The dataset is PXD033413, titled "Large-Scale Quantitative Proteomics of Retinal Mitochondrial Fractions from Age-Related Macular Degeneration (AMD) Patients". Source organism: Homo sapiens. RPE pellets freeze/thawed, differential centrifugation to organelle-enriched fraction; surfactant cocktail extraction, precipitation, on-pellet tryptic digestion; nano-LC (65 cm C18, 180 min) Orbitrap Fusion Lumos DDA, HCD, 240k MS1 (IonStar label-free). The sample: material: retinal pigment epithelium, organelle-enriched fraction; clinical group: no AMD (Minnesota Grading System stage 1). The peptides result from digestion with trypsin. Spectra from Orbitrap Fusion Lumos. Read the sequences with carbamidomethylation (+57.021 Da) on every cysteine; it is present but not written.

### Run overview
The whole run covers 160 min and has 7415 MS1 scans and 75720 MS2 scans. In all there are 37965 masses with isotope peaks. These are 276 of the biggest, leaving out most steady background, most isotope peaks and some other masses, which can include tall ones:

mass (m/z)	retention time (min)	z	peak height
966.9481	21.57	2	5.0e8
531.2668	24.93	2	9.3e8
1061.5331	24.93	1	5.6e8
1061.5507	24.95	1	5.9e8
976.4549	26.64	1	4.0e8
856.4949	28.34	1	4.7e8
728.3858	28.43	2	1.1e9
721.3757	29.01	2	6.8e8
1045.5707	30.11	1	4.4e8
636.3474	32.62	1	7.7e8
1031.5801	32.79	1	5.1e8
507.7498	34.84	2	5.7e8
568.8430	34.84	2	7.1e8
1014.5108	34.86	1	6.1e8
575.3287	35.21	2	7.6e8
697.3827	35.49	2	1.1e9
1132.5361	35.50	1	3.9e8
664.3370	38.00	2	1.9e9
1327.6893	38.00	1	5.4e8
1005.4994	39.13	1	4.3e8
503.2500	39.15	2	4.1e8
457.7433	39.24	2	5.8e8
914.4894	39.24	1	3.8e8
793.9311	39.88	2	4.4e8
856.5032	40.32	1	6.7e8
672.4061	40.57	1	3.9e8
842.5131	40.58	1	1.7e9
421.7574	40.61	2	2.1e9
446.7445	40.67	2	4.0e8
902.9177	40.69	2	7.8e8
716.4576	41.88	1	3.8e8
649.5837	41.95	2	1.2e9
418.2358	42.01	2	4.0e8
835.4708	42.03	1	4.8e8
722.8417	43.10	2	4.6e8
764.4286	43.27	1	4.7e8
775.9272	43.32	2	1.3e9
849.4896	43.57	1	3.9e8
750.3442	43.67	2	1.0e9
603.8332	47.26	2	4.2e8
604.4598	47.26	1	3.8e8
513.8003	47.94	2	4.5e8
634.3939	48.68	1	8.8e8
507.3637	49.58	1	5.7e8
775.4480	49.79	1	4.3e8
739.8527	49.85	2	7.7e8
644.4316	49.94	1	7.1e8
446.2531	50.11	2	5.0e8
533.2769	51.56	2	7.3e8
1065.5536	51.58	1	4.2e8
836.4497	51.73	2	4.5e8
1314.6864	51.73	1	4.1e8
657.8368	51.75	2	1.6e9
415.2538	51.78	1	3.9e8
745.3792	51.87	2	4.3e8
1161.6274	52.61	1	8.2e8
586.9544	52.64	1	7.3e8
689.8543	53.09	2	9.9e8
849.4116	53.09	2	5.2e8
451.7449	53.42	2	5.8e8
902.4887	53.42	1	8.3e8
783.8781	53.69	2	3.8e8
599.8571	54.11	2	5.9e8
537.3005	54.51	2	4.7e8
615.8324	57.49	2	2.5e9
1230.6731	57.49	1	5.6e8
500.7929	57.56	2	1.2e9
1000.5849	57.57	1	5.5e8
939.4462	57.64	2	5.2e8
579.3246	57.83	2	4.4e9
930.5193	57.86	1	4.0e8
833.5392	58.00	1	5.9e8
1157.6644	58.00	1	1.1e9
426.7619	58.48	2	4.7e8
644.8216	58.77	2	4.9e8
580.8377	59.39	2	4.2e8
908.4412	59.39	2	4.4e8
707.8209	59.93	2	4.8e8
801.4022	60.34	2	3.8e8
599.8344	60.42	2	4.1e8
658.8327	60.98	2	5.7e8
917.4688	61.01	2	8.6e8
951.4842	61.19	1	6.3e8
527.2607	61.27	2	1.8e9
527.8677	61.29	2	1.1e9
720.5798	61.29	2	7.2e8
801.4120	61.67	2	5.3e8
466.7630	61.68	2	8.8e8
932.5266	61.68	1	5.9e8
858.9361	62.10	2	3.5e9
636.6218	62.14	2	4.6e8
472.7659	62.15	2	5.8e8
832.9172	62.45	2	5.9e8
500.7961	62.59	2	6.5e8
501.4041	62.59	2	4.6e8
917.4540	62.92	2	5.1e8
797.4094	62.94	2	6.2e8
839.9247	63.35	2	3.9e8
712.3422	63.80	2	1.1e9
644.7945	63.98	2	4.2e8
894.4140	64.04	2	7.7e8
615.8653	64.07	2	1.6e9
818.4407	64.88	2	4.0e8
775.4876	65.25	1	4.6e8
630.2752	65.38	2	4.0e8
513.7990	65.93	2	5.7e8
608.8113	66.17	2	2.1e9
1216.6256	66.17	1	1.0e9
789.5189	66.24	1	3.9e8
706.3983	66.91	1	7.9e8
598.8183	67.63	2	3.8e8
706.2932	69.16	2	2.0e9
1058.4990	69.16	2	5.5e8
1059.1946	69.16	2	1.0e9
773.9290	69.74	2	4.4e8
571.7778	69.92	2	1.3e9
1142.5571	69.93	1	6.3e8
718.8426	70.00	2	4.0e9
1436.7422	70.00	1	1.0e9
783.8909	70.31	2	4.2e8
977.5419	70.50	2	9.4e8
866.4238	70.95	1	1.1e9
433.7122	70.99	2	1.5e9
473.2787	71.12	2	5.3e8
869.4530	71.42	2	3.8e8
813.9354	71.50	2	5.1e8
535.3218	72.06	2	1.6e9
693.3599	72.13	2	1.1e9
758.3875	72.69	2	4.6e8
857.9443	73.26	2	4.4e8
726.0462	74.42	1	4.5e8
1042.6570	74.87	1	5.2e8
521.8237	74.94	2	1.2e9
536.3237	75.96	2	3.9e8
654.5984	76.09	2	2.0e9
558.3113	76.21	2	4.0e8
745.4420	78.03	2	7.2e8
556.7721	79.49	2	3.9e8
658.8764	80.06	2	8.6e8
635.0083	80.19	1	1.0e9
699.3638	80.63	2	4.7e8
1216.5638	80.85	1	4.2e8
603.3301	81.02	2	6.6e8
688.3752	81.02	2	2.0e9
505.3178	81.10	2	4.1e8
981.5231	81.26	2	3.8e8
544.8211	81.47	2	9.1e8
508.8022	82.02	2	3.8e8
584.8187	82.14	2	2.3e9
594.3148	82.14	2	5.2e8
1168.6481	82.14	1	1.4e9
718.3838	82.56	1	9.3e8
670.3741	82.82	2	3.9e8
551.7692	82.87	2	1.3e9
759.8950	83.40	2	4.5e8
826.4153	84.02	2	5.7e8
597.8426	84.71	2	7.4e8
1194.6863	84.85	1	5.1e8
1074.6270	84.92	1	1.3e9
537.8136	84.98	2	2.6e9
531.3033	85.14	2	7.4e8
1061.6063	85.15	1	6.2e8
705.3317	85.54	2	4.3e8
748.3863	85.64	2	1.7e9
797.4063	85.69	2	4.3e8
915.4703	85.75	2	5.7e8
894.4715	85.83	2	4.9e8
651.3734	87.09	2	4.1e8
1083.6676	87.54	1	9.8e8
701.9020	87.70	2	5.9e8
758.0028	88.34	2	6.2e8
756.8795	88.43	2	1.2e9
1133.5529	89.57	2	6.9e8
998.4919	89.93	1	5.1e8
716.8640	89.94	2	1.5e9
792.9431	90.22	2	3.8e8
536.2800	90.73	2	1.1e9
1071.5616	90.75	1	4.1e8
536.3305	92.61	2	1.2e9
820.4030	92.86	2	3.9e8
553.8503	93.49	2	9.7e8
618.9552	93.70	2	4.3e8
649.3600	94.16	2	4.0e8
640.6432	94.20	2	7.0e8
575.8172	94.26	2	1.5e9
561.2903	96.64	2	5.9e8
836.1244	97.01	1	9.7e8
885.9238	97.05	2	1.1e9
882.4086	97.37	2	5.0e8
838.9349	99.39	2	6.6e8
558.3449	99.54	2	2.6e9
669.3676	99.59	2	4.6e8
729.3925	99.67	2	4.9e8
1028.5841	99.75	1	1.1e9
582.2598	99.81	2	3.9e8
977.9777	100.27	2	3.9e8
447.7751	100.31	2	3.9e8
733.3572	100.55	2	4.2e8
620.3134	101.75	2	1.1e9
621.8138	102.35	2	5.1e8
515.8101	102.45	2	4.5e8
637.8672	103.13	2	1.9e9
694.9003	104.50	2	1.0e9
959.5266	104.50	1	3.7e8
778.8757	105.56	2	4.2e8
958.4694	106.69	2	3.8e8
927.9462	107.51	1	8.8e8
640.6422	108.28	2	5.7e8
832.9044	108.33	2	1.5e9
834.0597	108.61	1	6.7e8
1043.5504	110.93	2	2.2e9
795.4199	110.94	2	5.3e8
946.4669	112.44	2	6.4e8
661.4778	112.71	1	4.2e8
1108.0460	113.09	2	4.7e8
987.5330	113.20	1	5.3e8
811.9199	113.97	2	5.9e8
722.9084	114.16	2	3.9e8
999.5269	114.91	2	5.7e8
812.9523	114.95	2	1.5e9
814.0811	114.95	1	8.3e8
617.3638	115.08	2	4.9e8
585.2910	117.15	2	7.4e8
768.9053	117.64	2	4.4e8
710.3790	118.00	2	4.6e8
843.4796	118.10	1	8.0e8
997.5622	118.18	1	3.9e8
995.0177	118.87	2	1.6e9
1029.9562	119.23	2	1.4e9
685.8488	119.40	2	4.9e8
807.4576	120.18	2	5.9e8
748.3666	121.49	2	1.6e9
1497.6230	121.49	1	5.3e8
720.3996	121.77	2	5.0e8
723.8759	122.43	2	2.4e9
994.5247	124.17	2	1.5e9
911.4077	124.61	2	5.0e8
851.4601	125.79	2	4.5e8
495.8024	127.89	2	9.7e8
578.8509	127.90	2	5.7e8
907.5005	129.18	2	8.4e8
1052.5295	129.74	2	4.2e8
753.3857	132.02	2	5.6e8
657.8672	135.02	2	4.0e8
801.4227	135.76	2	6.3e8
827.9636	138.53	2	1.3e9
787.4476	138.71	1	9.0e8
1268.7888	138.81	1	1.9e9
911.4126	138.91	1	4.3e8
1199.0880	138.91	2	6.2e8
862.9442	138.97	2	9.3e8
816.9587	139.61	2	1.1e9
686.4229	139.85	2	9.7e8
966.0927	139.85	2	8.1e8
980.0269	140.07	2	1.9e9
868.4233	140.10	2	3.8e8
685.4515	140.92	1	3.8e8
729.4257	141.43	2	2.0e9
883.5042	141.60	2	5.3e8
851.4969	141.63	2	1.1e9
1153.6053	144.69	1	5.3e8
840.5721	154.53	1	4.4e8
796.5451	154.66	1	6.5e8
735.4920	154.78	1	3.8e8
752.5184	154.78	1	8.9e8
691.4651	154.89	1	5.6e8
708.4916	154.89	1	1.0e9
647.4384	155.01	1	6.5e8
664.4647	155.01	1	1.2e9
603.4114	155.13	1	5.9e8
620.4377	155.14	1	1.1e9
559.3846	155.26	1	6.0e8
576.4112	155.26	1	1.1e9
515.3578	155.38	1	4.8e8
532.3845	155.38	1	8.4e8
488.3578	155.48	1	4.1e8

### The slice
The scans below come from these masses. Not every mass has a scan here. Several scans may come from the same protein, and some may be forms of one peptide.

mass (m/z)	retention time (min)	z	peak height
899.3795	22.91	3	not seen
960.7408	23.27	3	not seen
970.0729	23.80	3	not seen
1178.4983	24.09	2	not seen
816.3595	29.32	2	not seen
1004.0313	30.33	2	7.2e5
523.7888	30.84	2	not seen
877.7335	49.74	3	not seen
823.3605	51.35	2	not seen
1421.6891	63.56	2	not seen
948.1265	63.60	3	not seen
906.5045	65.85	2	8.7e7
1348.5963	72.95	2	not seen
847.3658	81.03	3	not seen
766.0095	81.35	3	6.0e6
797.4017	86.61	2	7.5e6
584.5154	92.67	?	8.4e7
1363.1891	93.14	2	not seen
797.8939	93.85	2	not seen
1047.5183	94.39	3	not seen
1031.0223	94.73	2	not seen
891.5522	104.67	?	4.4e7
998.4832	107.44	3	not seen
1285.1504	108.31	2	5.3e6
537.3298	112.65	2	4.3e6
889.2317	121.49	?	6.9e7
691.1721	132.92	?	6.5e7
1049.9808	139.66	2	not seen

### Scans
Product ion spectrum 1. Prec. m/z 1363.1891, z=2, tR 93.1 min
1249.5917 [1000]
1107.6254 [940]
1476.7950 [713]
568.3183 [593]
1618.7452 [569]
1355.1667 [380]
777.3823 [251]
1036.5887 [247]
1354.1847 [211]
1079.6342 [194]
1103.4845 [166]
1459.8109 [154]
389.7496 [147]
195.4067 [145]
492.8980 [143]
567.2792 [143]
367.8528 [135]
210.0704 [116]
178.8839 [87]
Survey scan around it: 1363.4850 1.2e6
Peaks accounted for:
568.3183	b5
777.3823	y7
1036.5887	b9
1079.6342	a10
1107.6254	b10
1249.5917	y11
1354.1847	p-H2O++
1476.7950	b14
1618.7452	y15
Shortlist:
1) RKPADLQNLAPGTNPPFMTFD[-18.0106]GEVK [25%]
2) RKPADLQNLAPGTNPPFMT[-18.0106]FDGEVK [10%]

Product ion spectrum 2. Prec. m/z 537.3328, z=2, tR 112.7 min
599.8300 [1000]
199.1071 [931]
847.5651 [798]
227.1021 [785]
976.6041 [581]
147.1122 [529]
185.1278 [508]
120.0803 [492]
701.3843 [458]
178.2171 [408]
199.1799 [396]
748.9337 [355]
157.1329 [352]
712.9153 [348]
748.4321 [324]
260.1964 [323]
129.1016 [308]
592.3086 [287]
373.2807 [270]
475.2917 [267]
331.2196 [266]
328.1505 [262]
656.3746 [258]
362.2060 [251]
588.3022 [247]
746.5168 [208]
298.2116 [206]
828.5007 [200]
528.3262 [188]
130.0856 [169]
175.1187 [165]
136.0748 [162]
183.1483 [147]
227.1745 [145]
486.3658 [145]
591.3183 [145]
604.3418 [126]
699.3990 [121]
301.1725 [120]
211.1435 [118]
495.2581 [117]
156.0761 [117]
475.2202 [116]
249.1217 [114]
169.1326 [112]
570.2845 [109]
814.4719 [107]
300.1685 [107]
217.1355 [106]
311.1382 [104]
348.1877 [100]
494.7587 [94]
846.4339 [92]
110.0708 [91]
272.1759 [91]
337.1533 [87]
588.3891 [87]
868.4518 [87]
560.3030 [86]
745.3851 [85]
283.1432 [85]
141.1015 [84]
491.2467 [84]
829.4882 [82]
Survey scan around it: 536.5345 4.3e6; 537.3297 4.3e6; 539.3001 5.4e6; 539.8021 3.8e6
Peaks accounted for:
120.0803	Imm-F
129.1016	y1-H2O
130.0856	y1-NH3
147.1122	y1
199.1071	a2
199.1799	internal LI-CO
227.1021	b2
227.1745	internal LI
249.1217	internal TF
260.1964	y2
328.1505	b3
362.2060	internal TFL
373.2807	y3
475.2202	b4
475.2917	internal TFLI
486.3658	y4
491.2467	internal ETFL
528.3262	p-H2O++
588.3022	b5
701.3843	b6
746.5168	y6
814.4719	b7
847.5651	y7
976.6041	y8
Shortlist:
1) PETFLIIIK [99%]

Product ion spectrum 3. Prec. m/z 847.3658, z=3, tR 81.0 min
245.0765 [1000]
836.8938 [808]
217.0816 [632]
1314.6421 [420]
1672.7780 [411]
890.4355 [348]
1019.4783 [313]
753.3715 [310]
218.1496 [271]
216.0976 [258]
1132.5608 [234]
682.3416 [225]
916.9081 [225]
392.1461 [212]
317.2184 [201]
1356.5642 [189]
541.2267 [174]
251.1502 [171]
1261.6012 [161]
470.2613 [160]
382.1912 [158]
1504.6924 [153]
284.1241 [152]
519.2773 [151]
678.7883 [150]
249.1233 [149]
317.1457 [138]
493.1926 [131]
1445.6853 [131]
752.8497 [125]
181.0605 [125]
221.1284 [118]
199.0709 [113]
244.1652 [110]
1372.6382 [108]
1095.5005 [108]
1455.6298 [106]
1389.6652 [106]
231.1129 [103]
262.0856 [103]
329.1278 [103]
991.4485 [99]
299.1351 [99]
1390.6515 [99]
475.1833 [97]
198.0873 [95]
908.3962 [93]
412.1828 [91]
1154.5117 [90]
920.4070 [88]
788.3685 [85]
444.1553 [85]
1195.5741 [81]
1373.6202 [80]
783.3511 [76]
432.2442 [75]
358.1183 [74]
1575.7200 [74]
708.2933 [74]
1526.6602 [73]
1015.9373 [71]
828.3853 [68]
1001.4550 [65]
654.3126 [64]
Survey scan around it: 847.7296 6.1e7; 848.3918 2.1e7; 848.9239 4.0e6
Peaks accounted for:
198.0873	internal TN-H2O
216.0976	internal TN
217.0816	a2
218.1496	y2
221.1284	internal FT-CO
231.1129	internal FT-H2O
245.0765	b2
249.1233	internal FT
262.0856	internal TC
284.1241	internal PAD
299.1351	internal TNT-H2O
317.1457	internal TNT
317.2184	y3
329.1278	internal CPA
392.1461	b3
412.1828	internal PADQ
432.2442	y4
444.1553	internal CPAD
475.1833	b4-H2O
493.1926	b4
519.2773	y5
541.2267	internal PADQE
654.3126	internal PADQEI
682.3416	y6
752.8497	y13++
753.3715	y7
788.3685	y14++
828.3853	y15-NH3++
836.8938	y15++
890.4355	y8
908.3962	y16-NH3++
916.9081	y16++
1015.9373	y18-NH3++
1019.4783	y9
1132.5608	y10
1261.6012	y11
1372.6382	y12-NH3
1389.6652	y12
1504.6924	y13
1575.7200	y14
1672.7780	y15
Shortlist:
1) DEFTNTCPADQEIEHAYSDVAK [99%]

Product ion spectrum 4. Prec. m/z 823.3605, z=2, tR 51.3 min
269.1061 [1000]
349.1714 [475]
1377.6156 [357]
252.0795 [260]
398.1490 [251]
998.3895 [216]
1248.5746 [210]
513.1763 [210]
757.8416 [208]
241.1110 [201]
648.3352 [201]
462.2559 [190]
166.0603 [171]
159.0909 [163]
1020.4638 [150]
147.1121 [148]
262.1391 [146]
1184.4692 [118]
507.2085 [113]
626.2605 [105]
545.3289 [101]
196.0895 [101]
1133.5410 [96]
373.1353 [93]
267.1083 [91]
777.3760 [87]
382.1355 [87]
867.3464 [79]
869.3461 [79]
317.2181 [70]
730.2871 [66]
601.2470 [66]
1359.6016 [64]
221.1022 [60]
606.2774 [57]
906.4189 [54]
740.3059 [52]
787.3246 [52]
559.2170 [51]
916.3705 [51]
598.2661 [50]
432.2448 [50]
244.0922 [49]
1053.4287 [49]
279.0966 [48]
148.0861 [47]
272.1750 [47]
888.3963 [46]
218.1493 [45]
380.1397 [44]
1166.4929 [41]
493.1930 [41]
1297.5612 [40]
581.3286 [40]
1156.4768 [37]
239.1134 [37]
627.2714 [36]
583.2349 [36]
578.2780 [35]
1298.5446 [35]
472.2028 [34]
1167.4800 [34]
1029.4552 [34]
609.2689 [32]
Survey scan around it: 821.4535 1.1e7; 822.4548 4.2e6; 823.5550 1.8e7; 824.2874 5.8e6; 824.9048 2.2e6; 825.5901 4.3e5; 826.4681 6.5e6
Peaks accounted for:
147.1121	y1
159.0909	Imm-W
239.1134	internal HE-CO
241.1110	a2
244.0922	internal NE
262.1391	y2
267.1083	internal HE
269.1061	b2
349.1714	y3
373.1353	internal NEE
380.1397	b3-H2O
382.1355	internal HED
398.1490	b3
462.2559	y4
472.2028	internal EDIN
513.1763	b4
559.2170	internal NEEW
598.2661	a5
626.2605	b5
648.3352	y5
740.3059	b6
757.8416	y12++
777.3760	y6
869.3461	b7
906.4189	y7
998.3895	b8
1020.4638	y8
1133.5410	y9
1156.4768	a9
1184.4692	b9
1248.5746	y10
1297.5612	b10
1359.6016	y11-H2O
1377.6156	y11
Shortlist:
1) MHEDINEEWISDK [99%]

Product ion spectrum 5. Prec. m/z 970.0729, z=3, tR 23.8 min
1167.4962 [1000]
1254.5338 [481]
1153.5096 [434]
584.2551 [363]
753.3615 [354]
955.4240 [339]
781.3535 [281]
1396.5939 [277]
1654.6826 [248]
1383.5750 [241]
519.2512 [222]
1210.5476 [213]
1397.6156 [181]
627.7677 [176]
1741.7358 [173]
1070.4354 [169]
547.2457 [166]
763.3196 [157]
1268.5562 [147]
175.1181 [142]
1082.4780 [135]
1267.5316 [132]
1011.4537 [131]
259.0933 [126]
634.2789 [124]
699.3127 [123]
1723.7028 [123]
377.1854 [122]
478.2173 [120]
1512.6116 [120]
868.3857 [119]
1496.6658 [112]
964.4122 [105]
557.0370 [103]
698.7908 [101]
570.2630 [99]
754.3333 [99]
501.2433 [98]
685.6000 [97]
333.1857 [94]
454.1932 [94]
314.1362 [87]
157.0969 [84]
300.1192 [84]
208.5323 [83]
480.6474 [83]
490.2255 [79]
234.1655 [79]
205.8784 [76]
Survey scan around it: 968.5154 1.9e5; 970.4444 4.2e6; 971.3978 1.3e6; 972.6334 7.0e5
Peaks accounted for: no ion series assigned
Shortlist: unidentified

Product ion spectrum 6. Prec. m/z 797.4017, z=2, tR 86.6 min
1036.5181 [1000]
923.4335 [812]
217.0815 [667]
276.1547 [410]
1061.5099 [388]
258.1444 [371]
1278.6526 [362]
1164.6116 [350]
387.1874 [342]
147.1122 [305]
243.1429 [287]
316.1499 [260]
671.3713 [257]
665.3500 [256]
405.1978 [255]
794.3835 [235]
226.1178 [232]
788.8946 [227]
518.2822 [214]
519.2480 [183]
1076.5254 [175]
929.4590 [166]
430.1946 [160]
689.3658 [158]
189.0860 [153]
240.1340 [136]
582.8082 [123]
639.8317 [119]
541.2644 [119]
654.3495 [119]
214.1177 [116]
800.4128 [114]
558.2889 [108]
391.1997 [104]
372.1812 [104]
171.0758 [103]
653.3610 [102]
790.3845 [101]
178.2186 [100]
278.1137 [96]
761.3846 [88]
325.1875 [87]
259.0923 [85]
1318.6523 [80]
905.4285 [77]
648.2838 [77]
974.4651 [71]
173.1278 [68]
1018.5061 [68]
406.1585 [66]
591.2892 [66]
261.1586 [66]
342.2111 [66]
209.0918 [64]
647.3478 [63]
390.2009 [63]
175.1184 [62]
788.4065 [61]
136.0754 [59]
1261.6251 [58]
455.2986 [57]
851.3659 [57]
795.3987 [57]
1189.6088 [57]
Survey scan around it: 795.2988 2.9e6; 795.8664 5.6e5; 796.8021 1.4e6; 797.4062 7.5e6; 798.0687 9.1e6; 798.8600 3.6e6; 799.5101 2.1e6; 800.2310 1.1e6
Peaks accounted for:
147.1122	y1
189.0860	a2
214.1177	internal VN
217.0815	b2
243.1429	internal NK
258.1444	y2-H2O
259.0923	internal EE
261.1586	internal FL
276.1547	y2
316.1499	b3
342.2111	internal VNK
387.1874	y3-H2O
390.2009	internal EFL
405.1978	y3
406.1585	internal EEF
430.1946	b4
455.2986	internal VNKI
518.2822	y4
519.2480	internal IEEF
541.2644	b5-NH3
558.2889	b5
582.8082	y9++
639.8317	y10++
653.3610	b6-H2O
654.3495	b6-NH3
665.3500	y5
671.3713	b6
689.3658	y11++
788.8946	p-NH3++
800.4128	b7
905.4285	y7-H2O
923.4335	y7
929.4590	b8
1018.5061	y8-H2O
1036.5181	y8
1076.5254	b9
1164.6116	y9
1189.6088	b10
1261.6251	y10-NH3
1278.6526	y10
1318.6523	b11
Shortlist:
1) TDVNKIEEFLEEK [99%]

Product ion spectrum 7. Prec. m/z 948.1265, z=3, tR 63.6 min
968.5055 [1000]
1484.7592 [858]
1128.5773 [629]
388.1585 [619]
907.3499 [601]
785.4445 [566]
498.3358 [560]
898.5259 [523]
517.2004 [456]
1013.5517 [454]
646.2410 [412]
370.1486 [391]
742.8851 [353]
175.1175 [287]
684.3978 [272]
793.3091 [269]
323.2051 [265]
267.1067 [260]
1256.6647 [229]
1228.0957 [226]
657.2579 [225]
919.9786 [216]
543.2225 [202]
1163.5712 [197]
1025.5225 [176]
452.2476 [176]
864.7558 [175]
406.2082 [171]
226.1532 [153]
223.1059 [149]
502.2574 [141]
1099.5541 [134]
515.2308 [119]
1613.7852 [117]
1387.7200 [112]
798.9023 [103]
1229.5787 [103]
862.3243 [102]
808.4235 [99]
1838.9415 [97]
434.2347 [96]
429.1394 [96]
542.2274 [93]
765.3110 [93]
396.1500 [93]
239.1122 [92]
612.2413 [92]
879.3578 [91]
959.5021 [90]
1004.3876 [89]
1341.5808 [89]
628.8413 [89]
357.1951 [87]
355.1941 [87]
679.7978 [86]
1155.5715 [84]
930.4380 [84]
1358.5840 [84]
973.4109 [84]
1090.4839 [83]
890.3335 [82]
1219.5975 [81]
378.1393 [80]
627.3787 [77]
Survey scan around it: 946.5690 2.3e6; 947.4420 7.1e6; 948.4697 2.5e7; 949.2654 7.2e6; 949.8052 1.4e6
Peaks accounted for:
175.1175	y1
223.1059	a2
226.1532	internal PK
239.1122	internal HE-CO
267.1067	internal HE
323.2051	internal PPK
355.1941	internal PKE
357.1951	internal PMK
370.1486	b3-H2O
378.1393	internal HEE-H2O
388.1585	b3
396.1500	internal HEE
452.2476	internal PPKE
498.3358	y4
517.2004	b4
542.2274	b9-H2O++
627.3787	y5
628.8413	y11++
646.2410	b5
679.7978	b11++
684.3978	y6
742.8851	y13++
765.3110	a6
785.4445	y7
793.3091	b6
798.9023	y14-NH3++
864.7558	y22+++
879.3578	a7
890.3335	b7-NH3
898.5259	y8
907.3499	b7
919.9786	y16++
959.5021	y17-H2O++
968.5055	y17++
1013.5517	y9
1025.5225	y18++
1128.5773	y10
1163.5712	y20++
1219.5975	y21-NH3++
1228.0957	y21++
1256.6647	y11
1358.5840	b11
1387.7200	y12
1484.7592	y13
1838.9415	y16
Shortlist:
1) SYHEEFNPPKEPMKDDITGEPLIR [99%]

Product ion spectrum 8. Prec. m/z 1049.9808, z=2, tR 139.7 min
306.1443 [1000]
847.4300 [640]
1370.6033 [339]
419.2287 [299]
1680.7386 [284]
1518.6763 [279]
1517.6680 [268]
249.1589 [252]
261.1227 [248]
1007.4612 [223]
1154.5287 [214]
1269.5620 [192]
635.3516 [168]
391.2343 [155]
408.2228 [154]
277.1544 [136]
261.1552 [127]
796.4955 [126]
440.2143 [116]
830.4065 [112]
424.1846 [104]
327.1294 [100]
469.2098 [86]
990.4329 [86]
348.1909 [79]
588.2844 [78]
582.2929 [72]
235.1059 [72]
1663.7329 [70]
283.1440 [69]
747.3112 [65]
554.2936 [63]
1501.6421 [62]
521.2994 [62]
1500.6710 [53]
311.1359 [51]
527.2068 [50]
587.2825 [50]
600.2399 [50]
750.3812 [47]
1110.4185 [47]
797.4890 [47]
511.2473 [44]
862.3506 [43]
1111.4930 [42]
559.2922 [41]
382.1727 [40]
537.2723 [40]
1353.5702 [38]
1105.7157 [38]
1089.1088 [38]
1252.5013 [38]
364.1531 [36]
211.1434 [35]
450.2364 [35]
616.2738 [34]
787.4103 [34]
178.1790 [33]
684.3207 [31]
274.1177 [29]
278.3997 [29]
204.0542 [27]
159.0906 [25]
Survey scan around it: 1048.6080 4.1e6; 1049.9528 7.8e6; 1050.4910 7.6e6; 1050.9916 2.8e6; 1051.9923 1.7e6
Peaks accounted for:
235.1059	internal AY
249.1589	internal YI-CO
261.1552	y2
277.1544	internal YI
283.1440	internal YF-CO
306.1443	b3
311.1359	internal YF
327.1294	internal PDN
348.1909	internal AYI
364.1531	internal FTD
391.2343	a4
408.2228	y3
419.2287	b4
440.2143	internal YIY
554.2936	a5
582.2929	b5
587.2825	internal YIYF
635.3516	y5
750.3812	y6
830.4065	b7
847.4300	y7
990.4329	y8-NH3
1007.4612	y8
1154.5287	y9
1269.5620	y10
1353.5702	y11-NH3
1370.6033	y11
1517.6680	y12
1518.6763	y12 13C
1680.7386	y13
Shortlist:
1) AAYIYFTDFCPDNLFNK [99%]

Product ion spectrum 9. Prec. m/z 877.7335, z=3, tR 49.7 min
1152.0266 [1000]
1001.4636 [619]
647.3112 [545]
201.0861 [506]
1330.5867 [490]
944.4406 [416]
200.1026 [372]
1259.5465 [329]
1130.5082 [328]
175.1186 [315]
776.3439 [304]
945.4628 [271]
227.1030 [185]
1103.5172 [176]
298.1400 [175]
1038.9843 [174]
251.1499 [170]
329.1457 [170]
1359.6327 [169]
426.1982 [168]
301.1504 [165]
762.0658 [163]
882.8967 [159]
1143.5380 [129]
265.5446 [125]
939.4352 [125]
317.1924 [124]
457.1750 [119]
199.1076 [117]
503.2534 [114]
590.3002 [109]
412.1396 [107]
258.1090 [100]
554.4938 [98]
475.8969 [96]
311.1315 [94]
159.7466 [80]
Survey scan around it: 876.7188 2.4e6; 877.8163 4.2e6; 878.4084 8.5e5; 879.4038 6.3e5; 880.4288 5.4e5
Peaks accounted for:
175.1186	y1
199.1076	internal EP-CO
200.1026	b3
201.0861	internal AE
227.1030	internal EP
251.1499	internal HL
258.1090	internal AEG
298.1400	internal AEP
301.1504	a4
311.1315	b4-H2O
317.1924	y3
329.1457	b4
426.1982	b5
503.2534	y5
647.3112	y7
776.3439	y8
882.8967	y18++
939.4352	y19++
944.4406	y10
1001.4636	y11
1038.9843	y21++
1103.5172	y22++
1130.5082	y12
1152.0266	y23++
1259.5465	y13
1330.5867	y14
Shortlist:
1) GAAEPEAQLSN[-17.0265]HLAEEGPAEGSGEAAR [70%]

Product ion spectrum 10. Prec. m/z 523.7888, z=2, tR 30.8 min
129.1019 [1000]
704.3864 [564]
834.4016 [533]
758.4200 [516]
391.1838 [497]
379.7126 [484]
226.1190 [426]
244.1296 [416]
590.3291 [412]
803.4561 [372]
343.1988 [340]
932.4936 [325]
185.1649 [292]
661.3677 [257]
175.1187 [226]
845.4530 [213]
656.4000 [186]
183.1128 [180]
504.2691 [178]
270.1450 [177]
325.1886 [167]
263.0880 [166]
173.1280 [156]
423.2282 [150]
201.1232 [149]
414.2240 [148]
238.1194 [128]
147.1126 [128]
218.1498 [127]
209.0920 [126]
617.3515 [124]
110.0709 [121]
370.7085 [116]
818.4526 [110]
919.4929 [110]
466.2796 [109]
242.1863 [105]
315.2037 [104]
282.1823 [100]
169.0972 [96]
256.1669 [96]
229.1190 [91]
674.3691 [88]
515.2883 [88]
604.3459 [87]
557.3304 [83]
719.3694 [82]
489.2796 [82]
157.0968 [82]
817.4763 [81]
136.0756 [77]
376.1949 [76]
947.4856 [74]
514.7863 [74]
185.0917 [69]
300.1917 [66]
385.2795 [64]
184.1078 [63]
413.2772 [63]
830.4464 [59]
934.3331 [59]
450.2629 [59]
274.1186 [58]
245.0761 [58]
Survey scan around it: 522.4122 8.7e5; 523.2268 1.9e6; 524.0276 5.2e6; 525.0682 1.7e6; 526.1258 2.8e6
Peaks accounted for:
226.1190	b2-H2O
244.1296	b2
245.0761	y2-H2O
263.0880	y2
282.1823	internal VSL-H2O
300.1917	internal VSL
315.2037	a3
325.1886	b3-H2O
343.1988	b3
391.1838	y3
413.2772	internal VSLI
450.2629	b8++
466.2796	y8++
504.2691	y4
514.7863	p-H2O++
515.2883	p-H2O++ 13C
617.3515	y5
656.4000	b6
704.3864	y6
803.4561	y7
Shortlist:
1) DKVSLIKDE [99%]
Looks chimeric with: VIDDTNITR (2+, m/z 523.78): y1 175.1187, y5 604.3459, y6 719.3694, y7 834.4016, y8 947.4856

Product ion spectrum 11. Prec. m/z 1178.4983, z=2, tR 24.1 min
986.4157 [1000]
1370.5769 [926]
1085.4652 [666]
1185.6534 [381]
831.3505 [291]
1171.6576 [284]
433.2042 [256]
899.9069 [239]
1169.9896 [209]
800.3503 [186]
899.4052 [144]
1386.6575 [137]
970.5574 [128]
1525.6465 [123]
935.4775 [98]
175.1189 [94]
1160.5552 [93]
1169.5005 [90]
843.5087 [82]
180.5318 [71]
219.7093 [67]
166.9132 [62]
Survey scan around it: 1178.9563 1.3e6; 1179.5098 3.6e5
Peaks accounted for:
175.1189	y1
433.2042	y3
831.3505	y7
899.4052	y16++
899.9069	y16++ 13C
986.4157	b10
1085.4652	y20++
1169.5005	p-H2O++
1169.9896	p-NH3++
1370.5769	y12
1525.6465	b15
Shortlist:
1) ADAGEDRVGDGPQQEPGEDEER [90%]

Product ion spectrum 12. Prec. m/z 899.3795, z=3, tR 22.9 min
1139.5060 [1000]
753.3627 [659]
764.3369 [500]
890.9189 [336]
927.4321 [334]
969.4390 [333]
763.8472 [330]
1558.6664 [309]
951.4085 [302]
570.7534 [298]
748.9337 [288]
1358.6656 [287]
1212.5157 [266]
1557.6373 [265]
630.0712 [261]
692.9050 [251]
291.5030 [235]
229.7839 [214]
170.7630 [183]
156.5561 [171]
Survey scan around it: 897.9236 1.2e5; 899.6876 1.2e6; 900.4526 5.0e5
Peaks accounted for:
753.3627	y7
927.4321	y9
951.4085	b9-H2O
969.4390	b9
1139.5060	y11
1212.5157	b12
1557.6373	b15
Shortlist:
1) EGPREEEAAGGEEESPDSSPHGEASR [60%]

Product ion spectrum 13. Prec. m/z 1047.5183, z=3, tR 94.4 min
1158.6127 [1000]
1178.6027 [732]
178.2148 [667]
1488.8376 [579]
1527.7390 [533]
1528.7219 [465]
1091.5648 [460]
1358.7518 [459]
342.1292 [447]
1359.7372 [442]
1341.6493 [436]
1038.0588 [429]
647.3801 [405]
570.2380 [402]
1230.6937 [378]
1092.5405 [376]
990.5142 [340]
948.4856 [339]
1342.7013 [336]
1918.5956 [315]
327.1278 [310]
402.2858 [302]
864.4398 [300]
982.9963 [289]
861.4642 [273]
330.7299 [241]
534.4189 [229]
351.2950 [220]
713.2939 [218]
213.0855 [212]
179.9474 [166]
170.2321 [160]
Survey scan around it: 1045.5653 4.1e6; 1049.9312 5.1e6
Peaks accounted for:
342.1292	internal PDE
570.2380	internal PDEID
647.3801	y6
861.4642	y8
864.4398	b15++
948.4856	b8
990.5142	y9
1091.5648	y10
1158.6127	b10
1178.6027	y11
1341.6493	y12
1527.7390	y14
Shortlist:
1) KLDNYLNSPLPDEIDAYSTEDVTVSGRK via the M+1 peak [90%]

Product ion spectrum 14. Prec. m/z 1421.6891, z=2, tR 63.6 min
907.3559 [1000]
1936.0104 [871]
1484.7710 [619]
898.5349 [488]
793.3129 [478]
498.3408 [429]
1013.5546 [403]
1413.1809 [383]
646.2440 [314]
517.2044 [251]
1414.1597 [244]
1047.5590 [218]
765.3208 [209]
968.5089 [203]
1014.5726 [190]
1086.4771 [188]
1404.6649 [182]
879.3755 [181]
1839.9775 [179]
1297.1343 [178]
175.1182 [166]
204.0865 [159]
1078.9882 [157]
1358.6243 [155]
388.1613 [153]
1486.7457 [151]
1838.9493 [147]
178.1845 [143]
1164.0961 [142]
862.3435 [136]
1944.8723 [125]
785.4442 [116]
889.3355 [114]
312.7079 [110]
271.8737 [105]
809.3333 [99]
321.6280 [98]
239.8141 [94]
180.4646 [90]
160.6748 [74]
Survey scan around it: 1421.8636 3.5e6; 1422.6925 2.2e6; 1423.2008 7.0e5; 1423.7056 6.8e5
Same neutral mass as scan 7, at another charge and at about the same time. Recurring here: that scan's y1, y4, y7, y8, y9, y13, y16 and y17++.
Peaks accounted for:
175.1182	y1
388.1613	b3
498.3408	y4
517.2044	b4
646.2440	b5
765.3208	a6
785.4442	y7
793.3129	b6
889.3355	b7-H2O
898.5349	y8
907.3559	b7
968.5089	y17++
1013.5546	y9
1413.1809	p-NH3++
1484.7710	y13
1838.9493	y16
1936.0104	y17
Shortlist:
1) SYHEEFNPPKEPMKDDITGEPLIR [99%]

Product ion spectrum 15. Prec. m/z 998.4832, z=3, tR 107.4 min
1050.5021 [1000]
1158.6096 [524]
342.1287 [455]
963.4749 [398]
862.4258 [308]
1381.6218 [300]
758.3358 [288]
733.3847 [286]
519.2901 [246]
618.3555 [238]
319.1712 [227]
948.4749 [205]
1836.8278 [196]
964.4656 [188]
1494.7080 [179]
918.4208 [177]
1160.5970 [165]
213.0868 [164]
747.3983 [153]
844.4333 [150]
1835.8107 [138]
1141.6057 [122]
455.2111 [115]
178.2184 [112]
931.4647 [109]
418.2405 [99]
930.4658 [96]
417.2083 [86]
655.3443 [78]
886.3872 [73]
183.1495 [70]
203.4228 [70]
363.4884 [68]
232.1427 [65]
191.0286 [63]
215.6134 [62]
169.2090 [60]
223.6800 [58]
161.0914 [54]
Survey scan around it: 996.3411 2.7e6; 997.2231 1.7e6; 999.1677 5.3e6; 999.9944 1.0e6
Peaks accounted for:
213.0868	internal PD
232.1427	y2
319.1712	y3
342.1287	internal PDE
418.2405	y4
455.2111	internal LPDE
519.2901	y5
618.3555	y6
733.3847	y7
747.3983	b6
844.4333	b7-NH3
862.4258	y8
918.4208	y17++
930.4658	b8-H2O
931.4647	b8-NH3
948.4749	b8
963.4749	y9
1050.5021	y10
1141.6057	b10-NH3
1158.6096	b10
1381.6218	y13
1494.7080	y14
1835.8107	y17
1836.8278	y17 13C
Shortlist:
1) KLDNYLNSPLPDEID[-18.0106]AYSTEDVTVSGR [85%]

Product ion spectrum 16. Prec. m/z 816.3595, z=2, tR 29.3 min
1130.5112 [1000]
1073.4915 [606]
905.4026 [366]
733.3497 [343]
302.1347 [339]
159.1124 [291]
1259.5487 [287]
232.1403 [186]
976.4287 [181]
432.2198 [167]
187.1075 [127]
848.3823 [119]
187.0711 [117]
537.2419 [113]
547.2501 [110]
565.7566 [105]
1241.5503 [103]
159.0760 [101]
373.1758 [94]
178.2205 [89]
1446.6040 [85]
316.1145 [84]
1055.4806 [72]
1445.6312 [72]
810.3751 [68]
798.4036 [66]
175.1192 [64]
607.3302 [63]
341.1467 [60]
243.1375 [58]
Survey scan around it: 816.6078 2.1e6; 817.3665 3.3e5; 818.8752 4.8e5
Peaks accounted for:
159.0760	internal DA-CO
159.1124	a2
175.1192	y1
187.0711	internal DA
187.1075	b2
232.1403	y2
302.1347	b3
316.1145	internal DAE
341.1467	internal PAGD
373.1758	b4
432.2198	y4
537.2419	y11++
547.2501	y5
565.7566	y12++
733.3497	y7
848.3823	y8
905.4026	y9
976.4287	y10
1055.4806	y11-H2O
1073.4915	y11
1130.5112	y12
1241.5503	y13-H2O
1259.5487	y13
1445.6312	y15
Shortlist:
1) SVDAEGPAGDSVDAEGR [99%]

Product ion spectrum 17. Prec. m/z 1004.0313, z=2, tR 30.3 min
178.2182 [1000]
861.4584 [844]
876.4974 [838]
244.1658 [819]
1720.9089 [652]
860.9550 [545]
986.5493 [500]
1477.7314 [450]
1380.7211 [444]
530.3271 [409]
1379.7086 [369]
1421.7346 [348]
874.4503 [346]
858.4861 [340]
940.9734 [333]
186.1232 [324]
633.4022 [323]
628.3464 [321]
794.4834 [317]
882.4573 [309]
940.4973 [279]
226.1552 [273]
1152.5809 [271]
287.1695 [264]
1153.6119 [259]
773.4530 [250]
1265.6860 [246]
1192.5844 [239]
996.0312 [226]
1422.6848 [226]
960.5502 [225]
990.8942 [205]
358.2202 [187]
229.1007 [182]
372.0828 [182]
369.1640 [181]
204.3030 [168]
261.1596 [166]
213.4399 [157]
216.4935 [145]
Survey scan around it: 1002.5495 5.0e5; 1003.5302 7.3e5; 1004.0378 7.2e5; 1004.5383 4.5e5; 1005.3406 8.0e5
Peaks accounted for:
226.1552	y2-H2O
244.1658	y2
287.1695	b3
530.3271	y5
628.3464	b6
773.4530	y7
860.9550	y15++
861.4584	y15++ 13C
882.4573	b16++
1152.5809	y10
1265.6860	y11
1379.7086	y12
1380.7211	y12 13C
1477.7314	b13
1720.9089	y15
Shortlist:
1) TGKPMINLYTDKDTGKPK [90%]

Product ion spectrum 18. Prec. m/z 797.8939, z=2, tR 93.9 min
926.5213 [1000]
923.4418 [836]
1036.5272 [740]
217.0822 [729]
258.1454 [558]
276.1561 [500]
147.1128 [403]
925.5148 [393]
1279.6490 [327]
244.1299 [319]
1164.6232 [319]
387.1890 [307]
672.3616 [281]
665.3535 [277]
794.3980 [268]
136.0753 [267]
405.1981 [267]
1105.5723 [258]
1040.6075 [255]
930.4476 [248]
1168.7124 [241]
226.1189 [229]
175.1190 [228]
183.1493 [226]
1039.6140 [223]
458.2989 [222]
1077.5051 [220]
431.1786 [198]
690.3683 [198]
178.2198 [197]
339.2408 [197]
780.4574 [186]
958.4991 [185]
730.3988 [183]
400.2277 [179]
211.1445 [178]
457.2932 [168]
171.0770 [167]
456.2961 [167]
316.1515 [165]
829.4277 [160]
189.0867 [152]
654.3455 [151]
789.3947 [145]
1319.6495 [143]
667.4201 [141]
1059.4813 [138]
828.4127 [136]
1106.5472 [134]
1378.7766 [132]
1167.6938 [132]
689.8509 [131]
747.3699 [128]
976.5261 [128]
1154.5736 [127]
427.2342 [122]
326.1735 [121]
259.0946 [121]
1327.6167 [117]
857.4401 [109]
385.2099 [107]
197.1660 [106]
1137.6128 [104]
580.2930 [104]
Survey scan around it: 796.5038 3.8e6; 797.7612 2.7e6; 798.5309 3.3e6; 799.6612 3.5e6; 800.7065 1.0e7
Against scan 6, the neutral mass is about 0.98 Da heavier. Shared peaks include that scan's b3, y1, y2, y3, y5, y7, y8 and y9. Moved by the same mass: that scan's b4 to 431.1786, b6 to 672.3616, b8 to 930.4476, b9 to 1077.5051, b11 to 1319.6495.
Peaks accounted for:
147.1128	y1
189.0867	a2
217.0822	b2
244.1299	internal N[+0.9840]K
258.1454	y2-H2O
259.0946	internal EE
276.1561	y2
316.1515	b3
387.1890	y3-H2O
405.1981	y3
431.1786	b4
654.3455	b6-H2O
665.3535	y5
672.3616	b6
689.8509	y11++
747.3699	y12++
789.3947	p-NH3++
794.3980	y6
923.4418	y7
930.4476	b8
1036.5272	y8
1077.5051	b9
1164.6232	y9
1279.6490	y10
1319.6495	b11
Shortlist:
1) TDVN[+0.9840]KIEEFLEEK [99%]

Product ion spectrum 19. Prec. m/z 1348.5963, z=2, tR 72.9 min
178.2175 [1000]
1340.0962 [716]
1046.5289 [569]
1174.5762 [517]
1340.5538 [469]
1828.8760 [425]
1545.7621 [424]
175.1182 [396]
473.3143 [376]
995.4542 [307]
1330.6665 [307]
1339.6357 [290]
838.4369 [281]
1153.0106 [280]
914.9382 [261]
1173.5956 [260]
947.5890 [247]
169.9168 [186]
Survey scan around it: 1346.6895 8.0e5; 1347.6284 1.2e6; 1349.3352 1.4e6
Relative to scan 3, the neutral mass is about 156.10 Da heavier. Shifted by that mass: that scan's y3 to 473.3143 (y4 here), y6 to 838.4369 (y7 here), y8 to 1046.5289 (y9 here), y12 to 1545.7621 (y13 here), y15 to 1828.8760 (y16 here).
Peaks accounted for:
175.1182	y1
473.3143	y4
838.4369	y7
914.9382	y16++
1046.5289	y9
1153.0106	y20++
1340.0962	p-NH3++
1545.7621	y13
1828.8760	y16
Shortlist:
1) DEFTNTCPADQEIEHAYSDVAKR [90%]

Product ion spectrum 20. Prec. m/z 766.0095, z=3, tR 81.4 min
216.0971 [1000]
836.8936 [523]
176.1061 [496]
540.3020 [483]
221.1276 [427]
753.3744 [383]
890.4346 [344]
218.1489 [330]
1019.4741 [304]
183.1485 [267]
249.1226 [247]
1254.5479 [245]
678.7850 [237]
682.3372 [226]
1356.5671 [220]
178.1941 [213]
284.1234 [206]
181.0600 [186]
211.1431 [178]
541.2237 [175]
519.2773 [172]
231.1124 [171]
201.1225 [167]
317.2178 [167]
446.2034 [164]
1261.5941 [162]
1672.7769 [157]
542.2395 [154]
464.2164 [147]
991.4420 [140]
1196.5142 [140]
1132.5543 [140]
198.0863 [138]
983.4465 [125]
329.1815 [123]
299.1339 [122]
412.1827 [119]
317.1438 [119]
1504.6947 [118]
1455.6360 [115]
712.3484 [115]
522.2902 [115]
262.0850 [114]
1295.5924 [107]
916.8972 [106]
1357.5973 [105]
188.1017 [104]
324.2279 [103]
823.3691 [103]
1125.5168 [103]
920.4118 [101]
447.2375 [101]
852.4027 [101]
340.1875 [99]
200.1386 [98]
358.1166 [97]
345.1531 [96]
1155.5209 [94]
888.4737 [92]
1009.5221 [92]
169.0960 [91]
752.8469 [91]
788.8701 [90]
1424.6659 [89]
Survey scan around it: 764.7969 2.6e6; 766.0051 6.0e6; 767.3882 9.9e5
Relative to scan 3, this peptide measures about 244.07 Da lighter. The peaks in common include that scan's y9, y10, y11, y13, y13++, y15, y15++ and y16++. Shifted by that mass: scan 3's b4 to 249.1226 (b2 here).
Peaks accounted for:
200.1386	y2-H2O
201.1225	y2-NH3
218.1489	y2
221.1276	a2
231.1124	b2-H2O
249.1226	b2
284.1234	internal PAD
299.1339	internal TNT-H2O
317.1438	internal TNT
317.2178	y3
345.1531	b3-H2O
412.1827	internal PADQ
446.2034	b4-H2O
464.2164	b4
519.2773	y5
541.2237	internal PADQE
682.3372	y6
752.8469	y13++
753.3744	y7
836.8936	y15++
890.4346	y8
916.8972	y16++
1019.4741	y9
1132.5543	y10
1261.5941	y11
1504.6947	y13
1672.7769	y15
Shortlist:
1) FTNTCPADQEIEHAYSDVAK [99%]

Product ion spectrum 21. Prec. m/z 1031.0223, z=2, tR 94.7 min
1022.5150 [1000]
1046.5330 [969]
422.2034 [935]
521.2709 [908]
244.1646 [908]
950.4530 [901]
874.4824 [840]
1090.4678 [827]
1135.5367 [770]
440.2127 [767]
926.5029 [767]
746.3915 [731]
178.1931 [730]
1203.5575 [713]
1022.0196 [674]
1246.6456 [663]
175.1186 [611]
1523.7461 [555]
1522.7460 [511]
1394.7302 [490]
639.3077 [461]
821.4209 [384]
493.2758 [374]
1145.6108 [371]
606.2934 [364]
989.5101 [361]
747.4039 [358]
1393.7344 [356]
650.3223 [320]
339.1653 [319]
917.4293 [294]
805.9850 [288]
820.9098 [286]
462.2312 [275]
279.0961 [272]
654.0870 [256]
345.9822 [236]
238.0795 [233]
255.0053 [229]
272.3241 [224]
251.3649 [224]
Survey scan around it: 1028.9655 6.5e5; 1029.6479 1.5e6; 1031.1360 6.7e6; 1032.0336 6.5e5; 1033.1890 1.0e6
Peaks accounted for:
175.1186	y1
339.1653	b4
422.2034	b5-H2O
440.2127	b5
521.2709	b6-H2O
650.3223	b7-H2O
746.3915	y6
874.4824	y7
989.5101	y8
1022.0196	p-H2O++
1022.5150	p-NH3++
1046.5330	y9
1145.6108	y10
1246.6456	y11
1393.7344	y12
1394.7302	y12 13C
1522.7460	y13
1523.7461	y13 13C
Shortlist:
1) [-17.0265]-QVGATVEFTVGDKPVNNFR [99%]

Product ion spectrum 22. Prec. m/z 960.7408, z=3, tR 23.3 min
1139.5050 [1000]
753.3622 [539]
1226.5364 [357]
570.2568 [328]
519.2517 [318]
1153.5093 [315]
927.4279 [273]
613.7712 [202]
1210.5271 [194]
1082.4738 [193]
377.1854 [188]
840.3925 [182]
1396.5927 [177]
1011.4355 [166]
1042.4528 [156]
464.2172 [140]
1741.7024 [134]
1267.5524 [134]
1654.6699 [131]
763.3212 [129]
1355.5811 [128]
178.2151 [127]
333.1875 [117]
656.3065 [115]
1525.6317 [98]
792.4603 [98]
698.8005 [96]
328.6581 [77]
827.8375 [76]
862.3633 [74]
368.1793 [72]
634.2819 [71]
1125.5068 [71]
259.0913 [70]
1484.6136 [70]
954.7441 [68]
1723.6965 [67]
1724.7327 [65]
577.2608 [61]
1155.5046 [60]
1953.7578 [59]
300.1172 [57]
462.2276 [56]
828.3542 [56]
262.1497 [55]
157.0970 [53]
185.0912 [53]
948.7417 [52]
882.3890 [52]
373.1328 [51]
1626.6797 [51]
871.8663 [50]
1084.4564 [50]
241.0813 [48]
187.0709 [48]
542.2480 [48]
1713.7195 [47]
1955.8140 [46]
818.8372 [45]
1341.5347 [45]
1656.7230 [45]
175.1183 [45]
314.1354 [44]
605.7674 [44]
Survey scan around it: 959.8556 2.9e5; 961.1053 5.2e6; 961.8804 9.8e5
Peaks accounted for:
157.0970	a2
175.1183	y1
185.0912	b2
187.0709	internal EG
241.0813	internal EE-H2O
259.0913	internal EE
262.1497	y2
300.1172	internal SPD
314.1354	b3
328.6581	y6++
333.1875	y3
368.1793	b7-H2O++
373.1328	internal GGEE
462.2276	y4
464.2172	y9++
519.2517	y5
570.2568	y11++
577.2608	b11++
605.7674	b12++
613.7712	y12++
634.2819	b13++
656.3065	y6
698.8005	b14++
763.3212	b15++
818.8372	b16-H2O++
827.8375	b16++
840.3925	y8
862.3633	b17-H2O++
882.3890	b8
927.4279	y9
954.7441	p-H2O+++
1011.4355	b9
1042.4528	y10
1082.4738	b10
1125.5068	a11
1139.5050	y11
1153.5093	b11
1210.5271	b12
1226.5364	y12
1267.5524	b13
1355.5811	y13
1396.5927	b14
1484.6136	y14
1525.6317	b15
1626.6797	a16
1654.6699	b16
1713.7195	a17
1723.6965	b17-H2O
1741.7024	b17
Shortlist:
1) SPEGPREEEAAGGEEESPDSSPHGEASR [99%]

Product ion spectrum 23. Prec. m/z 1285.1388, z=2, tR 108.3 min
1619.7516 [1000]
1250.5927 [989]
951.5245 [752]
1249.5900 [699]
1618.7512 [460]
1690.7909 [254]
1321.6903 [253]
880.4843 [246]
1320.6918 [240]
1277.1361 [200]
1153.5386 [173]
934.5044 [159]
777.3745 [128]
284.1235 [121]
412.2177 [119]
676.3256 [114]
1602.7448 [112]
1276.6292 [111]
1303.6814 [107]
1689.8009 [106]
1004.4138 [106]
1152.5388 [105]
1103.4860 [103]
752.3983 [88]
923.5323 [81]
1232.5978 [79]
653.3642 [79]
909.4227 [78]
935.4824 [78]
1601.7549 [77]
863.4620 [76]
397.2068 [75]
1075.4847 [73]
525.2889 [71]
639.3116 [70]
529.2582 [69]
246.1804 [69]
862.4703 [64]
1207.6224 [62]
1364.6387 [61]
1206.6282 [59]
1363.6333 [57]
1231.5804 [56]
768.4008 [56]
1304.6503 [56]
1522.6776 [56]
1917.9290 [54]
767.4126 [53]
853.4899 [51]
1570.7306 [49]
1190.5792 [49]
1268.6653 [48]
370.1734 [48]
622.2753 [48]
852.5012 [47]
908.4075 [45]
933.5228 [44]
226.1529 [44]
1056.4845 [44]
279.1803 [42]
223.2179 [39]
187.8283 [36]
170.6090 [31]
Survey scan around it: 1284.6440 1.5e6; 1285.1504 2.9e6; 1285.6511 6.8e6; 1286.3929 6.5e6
Peaks accounted for:
226.1529	b2
246.1804	y2
279.1803	b3-H2O
284.1235	internal PAD
370.1734	internal PGTN
397.2068	internal PADL
412.2177	b4
529.2582	y5
639.3116	internal PADLQN
653.3642	b6
676.3256	y6
767.4126	b7
777.3745	y7
862.4703	b8-H2O
863.4620	b8-NH3
880.4843	b8
908.4075	y8
923.5323	a9
933.5228	b9-H2O
934.5044	b9-NH3
951.5245	b9
1152.5388	y10
1153.5386	b22-H2O++
1206.6282	b12
1207.6224	b12 13C
1231.5804	y11-H2O
1249.5900	y11
1250.5927	y11 13C
1276.6292	p-NH3++
1277.1361	p-NH3++ 13C
1303.6814	b13-NH3
1320.6918	b13
1321.6903	b13 13C
1363.6333	y12
1364.6387	y12 13C
1601.7549	y15-NH3
1602.7448	y15-NH3 13C
1618.7512	y15
1689.8009	y16
Shortlist:
1) KPADLQNLAPGTNPPFMTFD[-18.0106]GEVK [55%]
2) KPADLQNLAPGTNPPFMTFDGE[-18.0106]VK [30%]

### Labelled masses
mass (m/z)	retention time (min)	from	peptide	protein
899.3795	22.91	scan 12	EGPREEEAAGGEEESPDSSPHGEASR (uncertain)	CLIC6, if the peptide is right
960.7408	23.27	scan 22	SPEGPREEEAAGGEEESPDSSPHGEASR	CLIC6
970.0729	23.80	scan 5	unassigned	-
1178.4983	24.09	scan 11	ADAGEDRVGDGPQQEPGEDEER	CLIC6
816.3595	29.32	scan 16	SVDAEGPAGDSVDAEGR	CLIC6
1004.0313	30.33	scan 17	TGKPMINLYTDKDTGKPK	TAF15
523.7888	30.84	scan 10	DKVSLIKDE	STXBP3
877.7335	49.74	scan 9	GAAEPEAQLSN[-17.0265]HLAEEGPAEGSGEAAR (uncertain)	CLIC6, if the peptide is right
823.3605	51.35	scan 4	MHEDINEEWISDK	NDUFS1
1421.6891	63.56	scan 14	SYHEEFNPPKEPMKDDITGEPLIR	AK2
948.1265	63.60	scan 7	SYHEEFNPPKEPMKDDITGEPLIR	AK2
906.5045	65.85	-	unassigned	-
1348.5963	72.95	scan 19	DEFTNTCPADQEIEHAYSDVAKR	CLIC6
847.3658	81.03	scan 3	DEFTNTCPADQEIEHAYSDVAK	CLIC6
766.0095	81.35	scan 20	FTNTCPADQEIEHAYSDVAK	CLIC6
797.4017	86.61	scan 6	TDVNKIEEFLEEK	CLIC6
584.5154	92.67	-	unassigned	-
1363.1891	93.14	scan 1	RKPADLQNLAPGTNPPFMTFD[-18.0106]GEVK (only a guess)	CLIC6, if the peptide is right
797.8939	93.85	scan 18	TDVN[+0.9840]KIEEFLEEK	CLIC6
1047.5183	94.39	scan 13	KLDNYLNSPLPDEIDAYSTEDVTVSGRK via the M+1 peak	CLIC6
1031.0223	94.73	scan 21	[-17.0265]-QVGATVEFTVGDKPVNNFR	UNC119
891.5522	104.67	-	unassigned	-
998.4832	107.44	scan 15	KLDNYLNSPLPDEID[-18.0106]AYSTEDVTVSGR	CLIC6
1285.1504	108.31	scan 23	KPADLQNLAPGTNPPFMTFD[-18.0106]GEVK (site uncertain)	CLIC6
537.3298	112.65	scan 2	PETFLIIIK	HIBCH
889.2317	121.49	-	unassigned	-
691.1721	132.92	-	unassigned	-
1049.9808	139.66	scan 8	AAYIYFTDFCPDNLFNK	STXBP3

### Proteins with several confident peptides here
- Scans 3, 6, 11, 13, 15, 16, 18, 19, 20, 22 and 23: 10 peptides of Chloride intracellular channel protein 6 (CLIC6, Q96NY7). These scans cover residues 229-245, 352-373, 377-404, 514-550, 602-629 and 680-702 of its 704 residues. Scans 1, 9 and 12 may belong here too.
- Scans 8 and 10: 2 peptides of Syntaxin-binding protein 3 (STXBP3, O00186). These scans cover residues 105-121 and 584-592 of its 592 residues.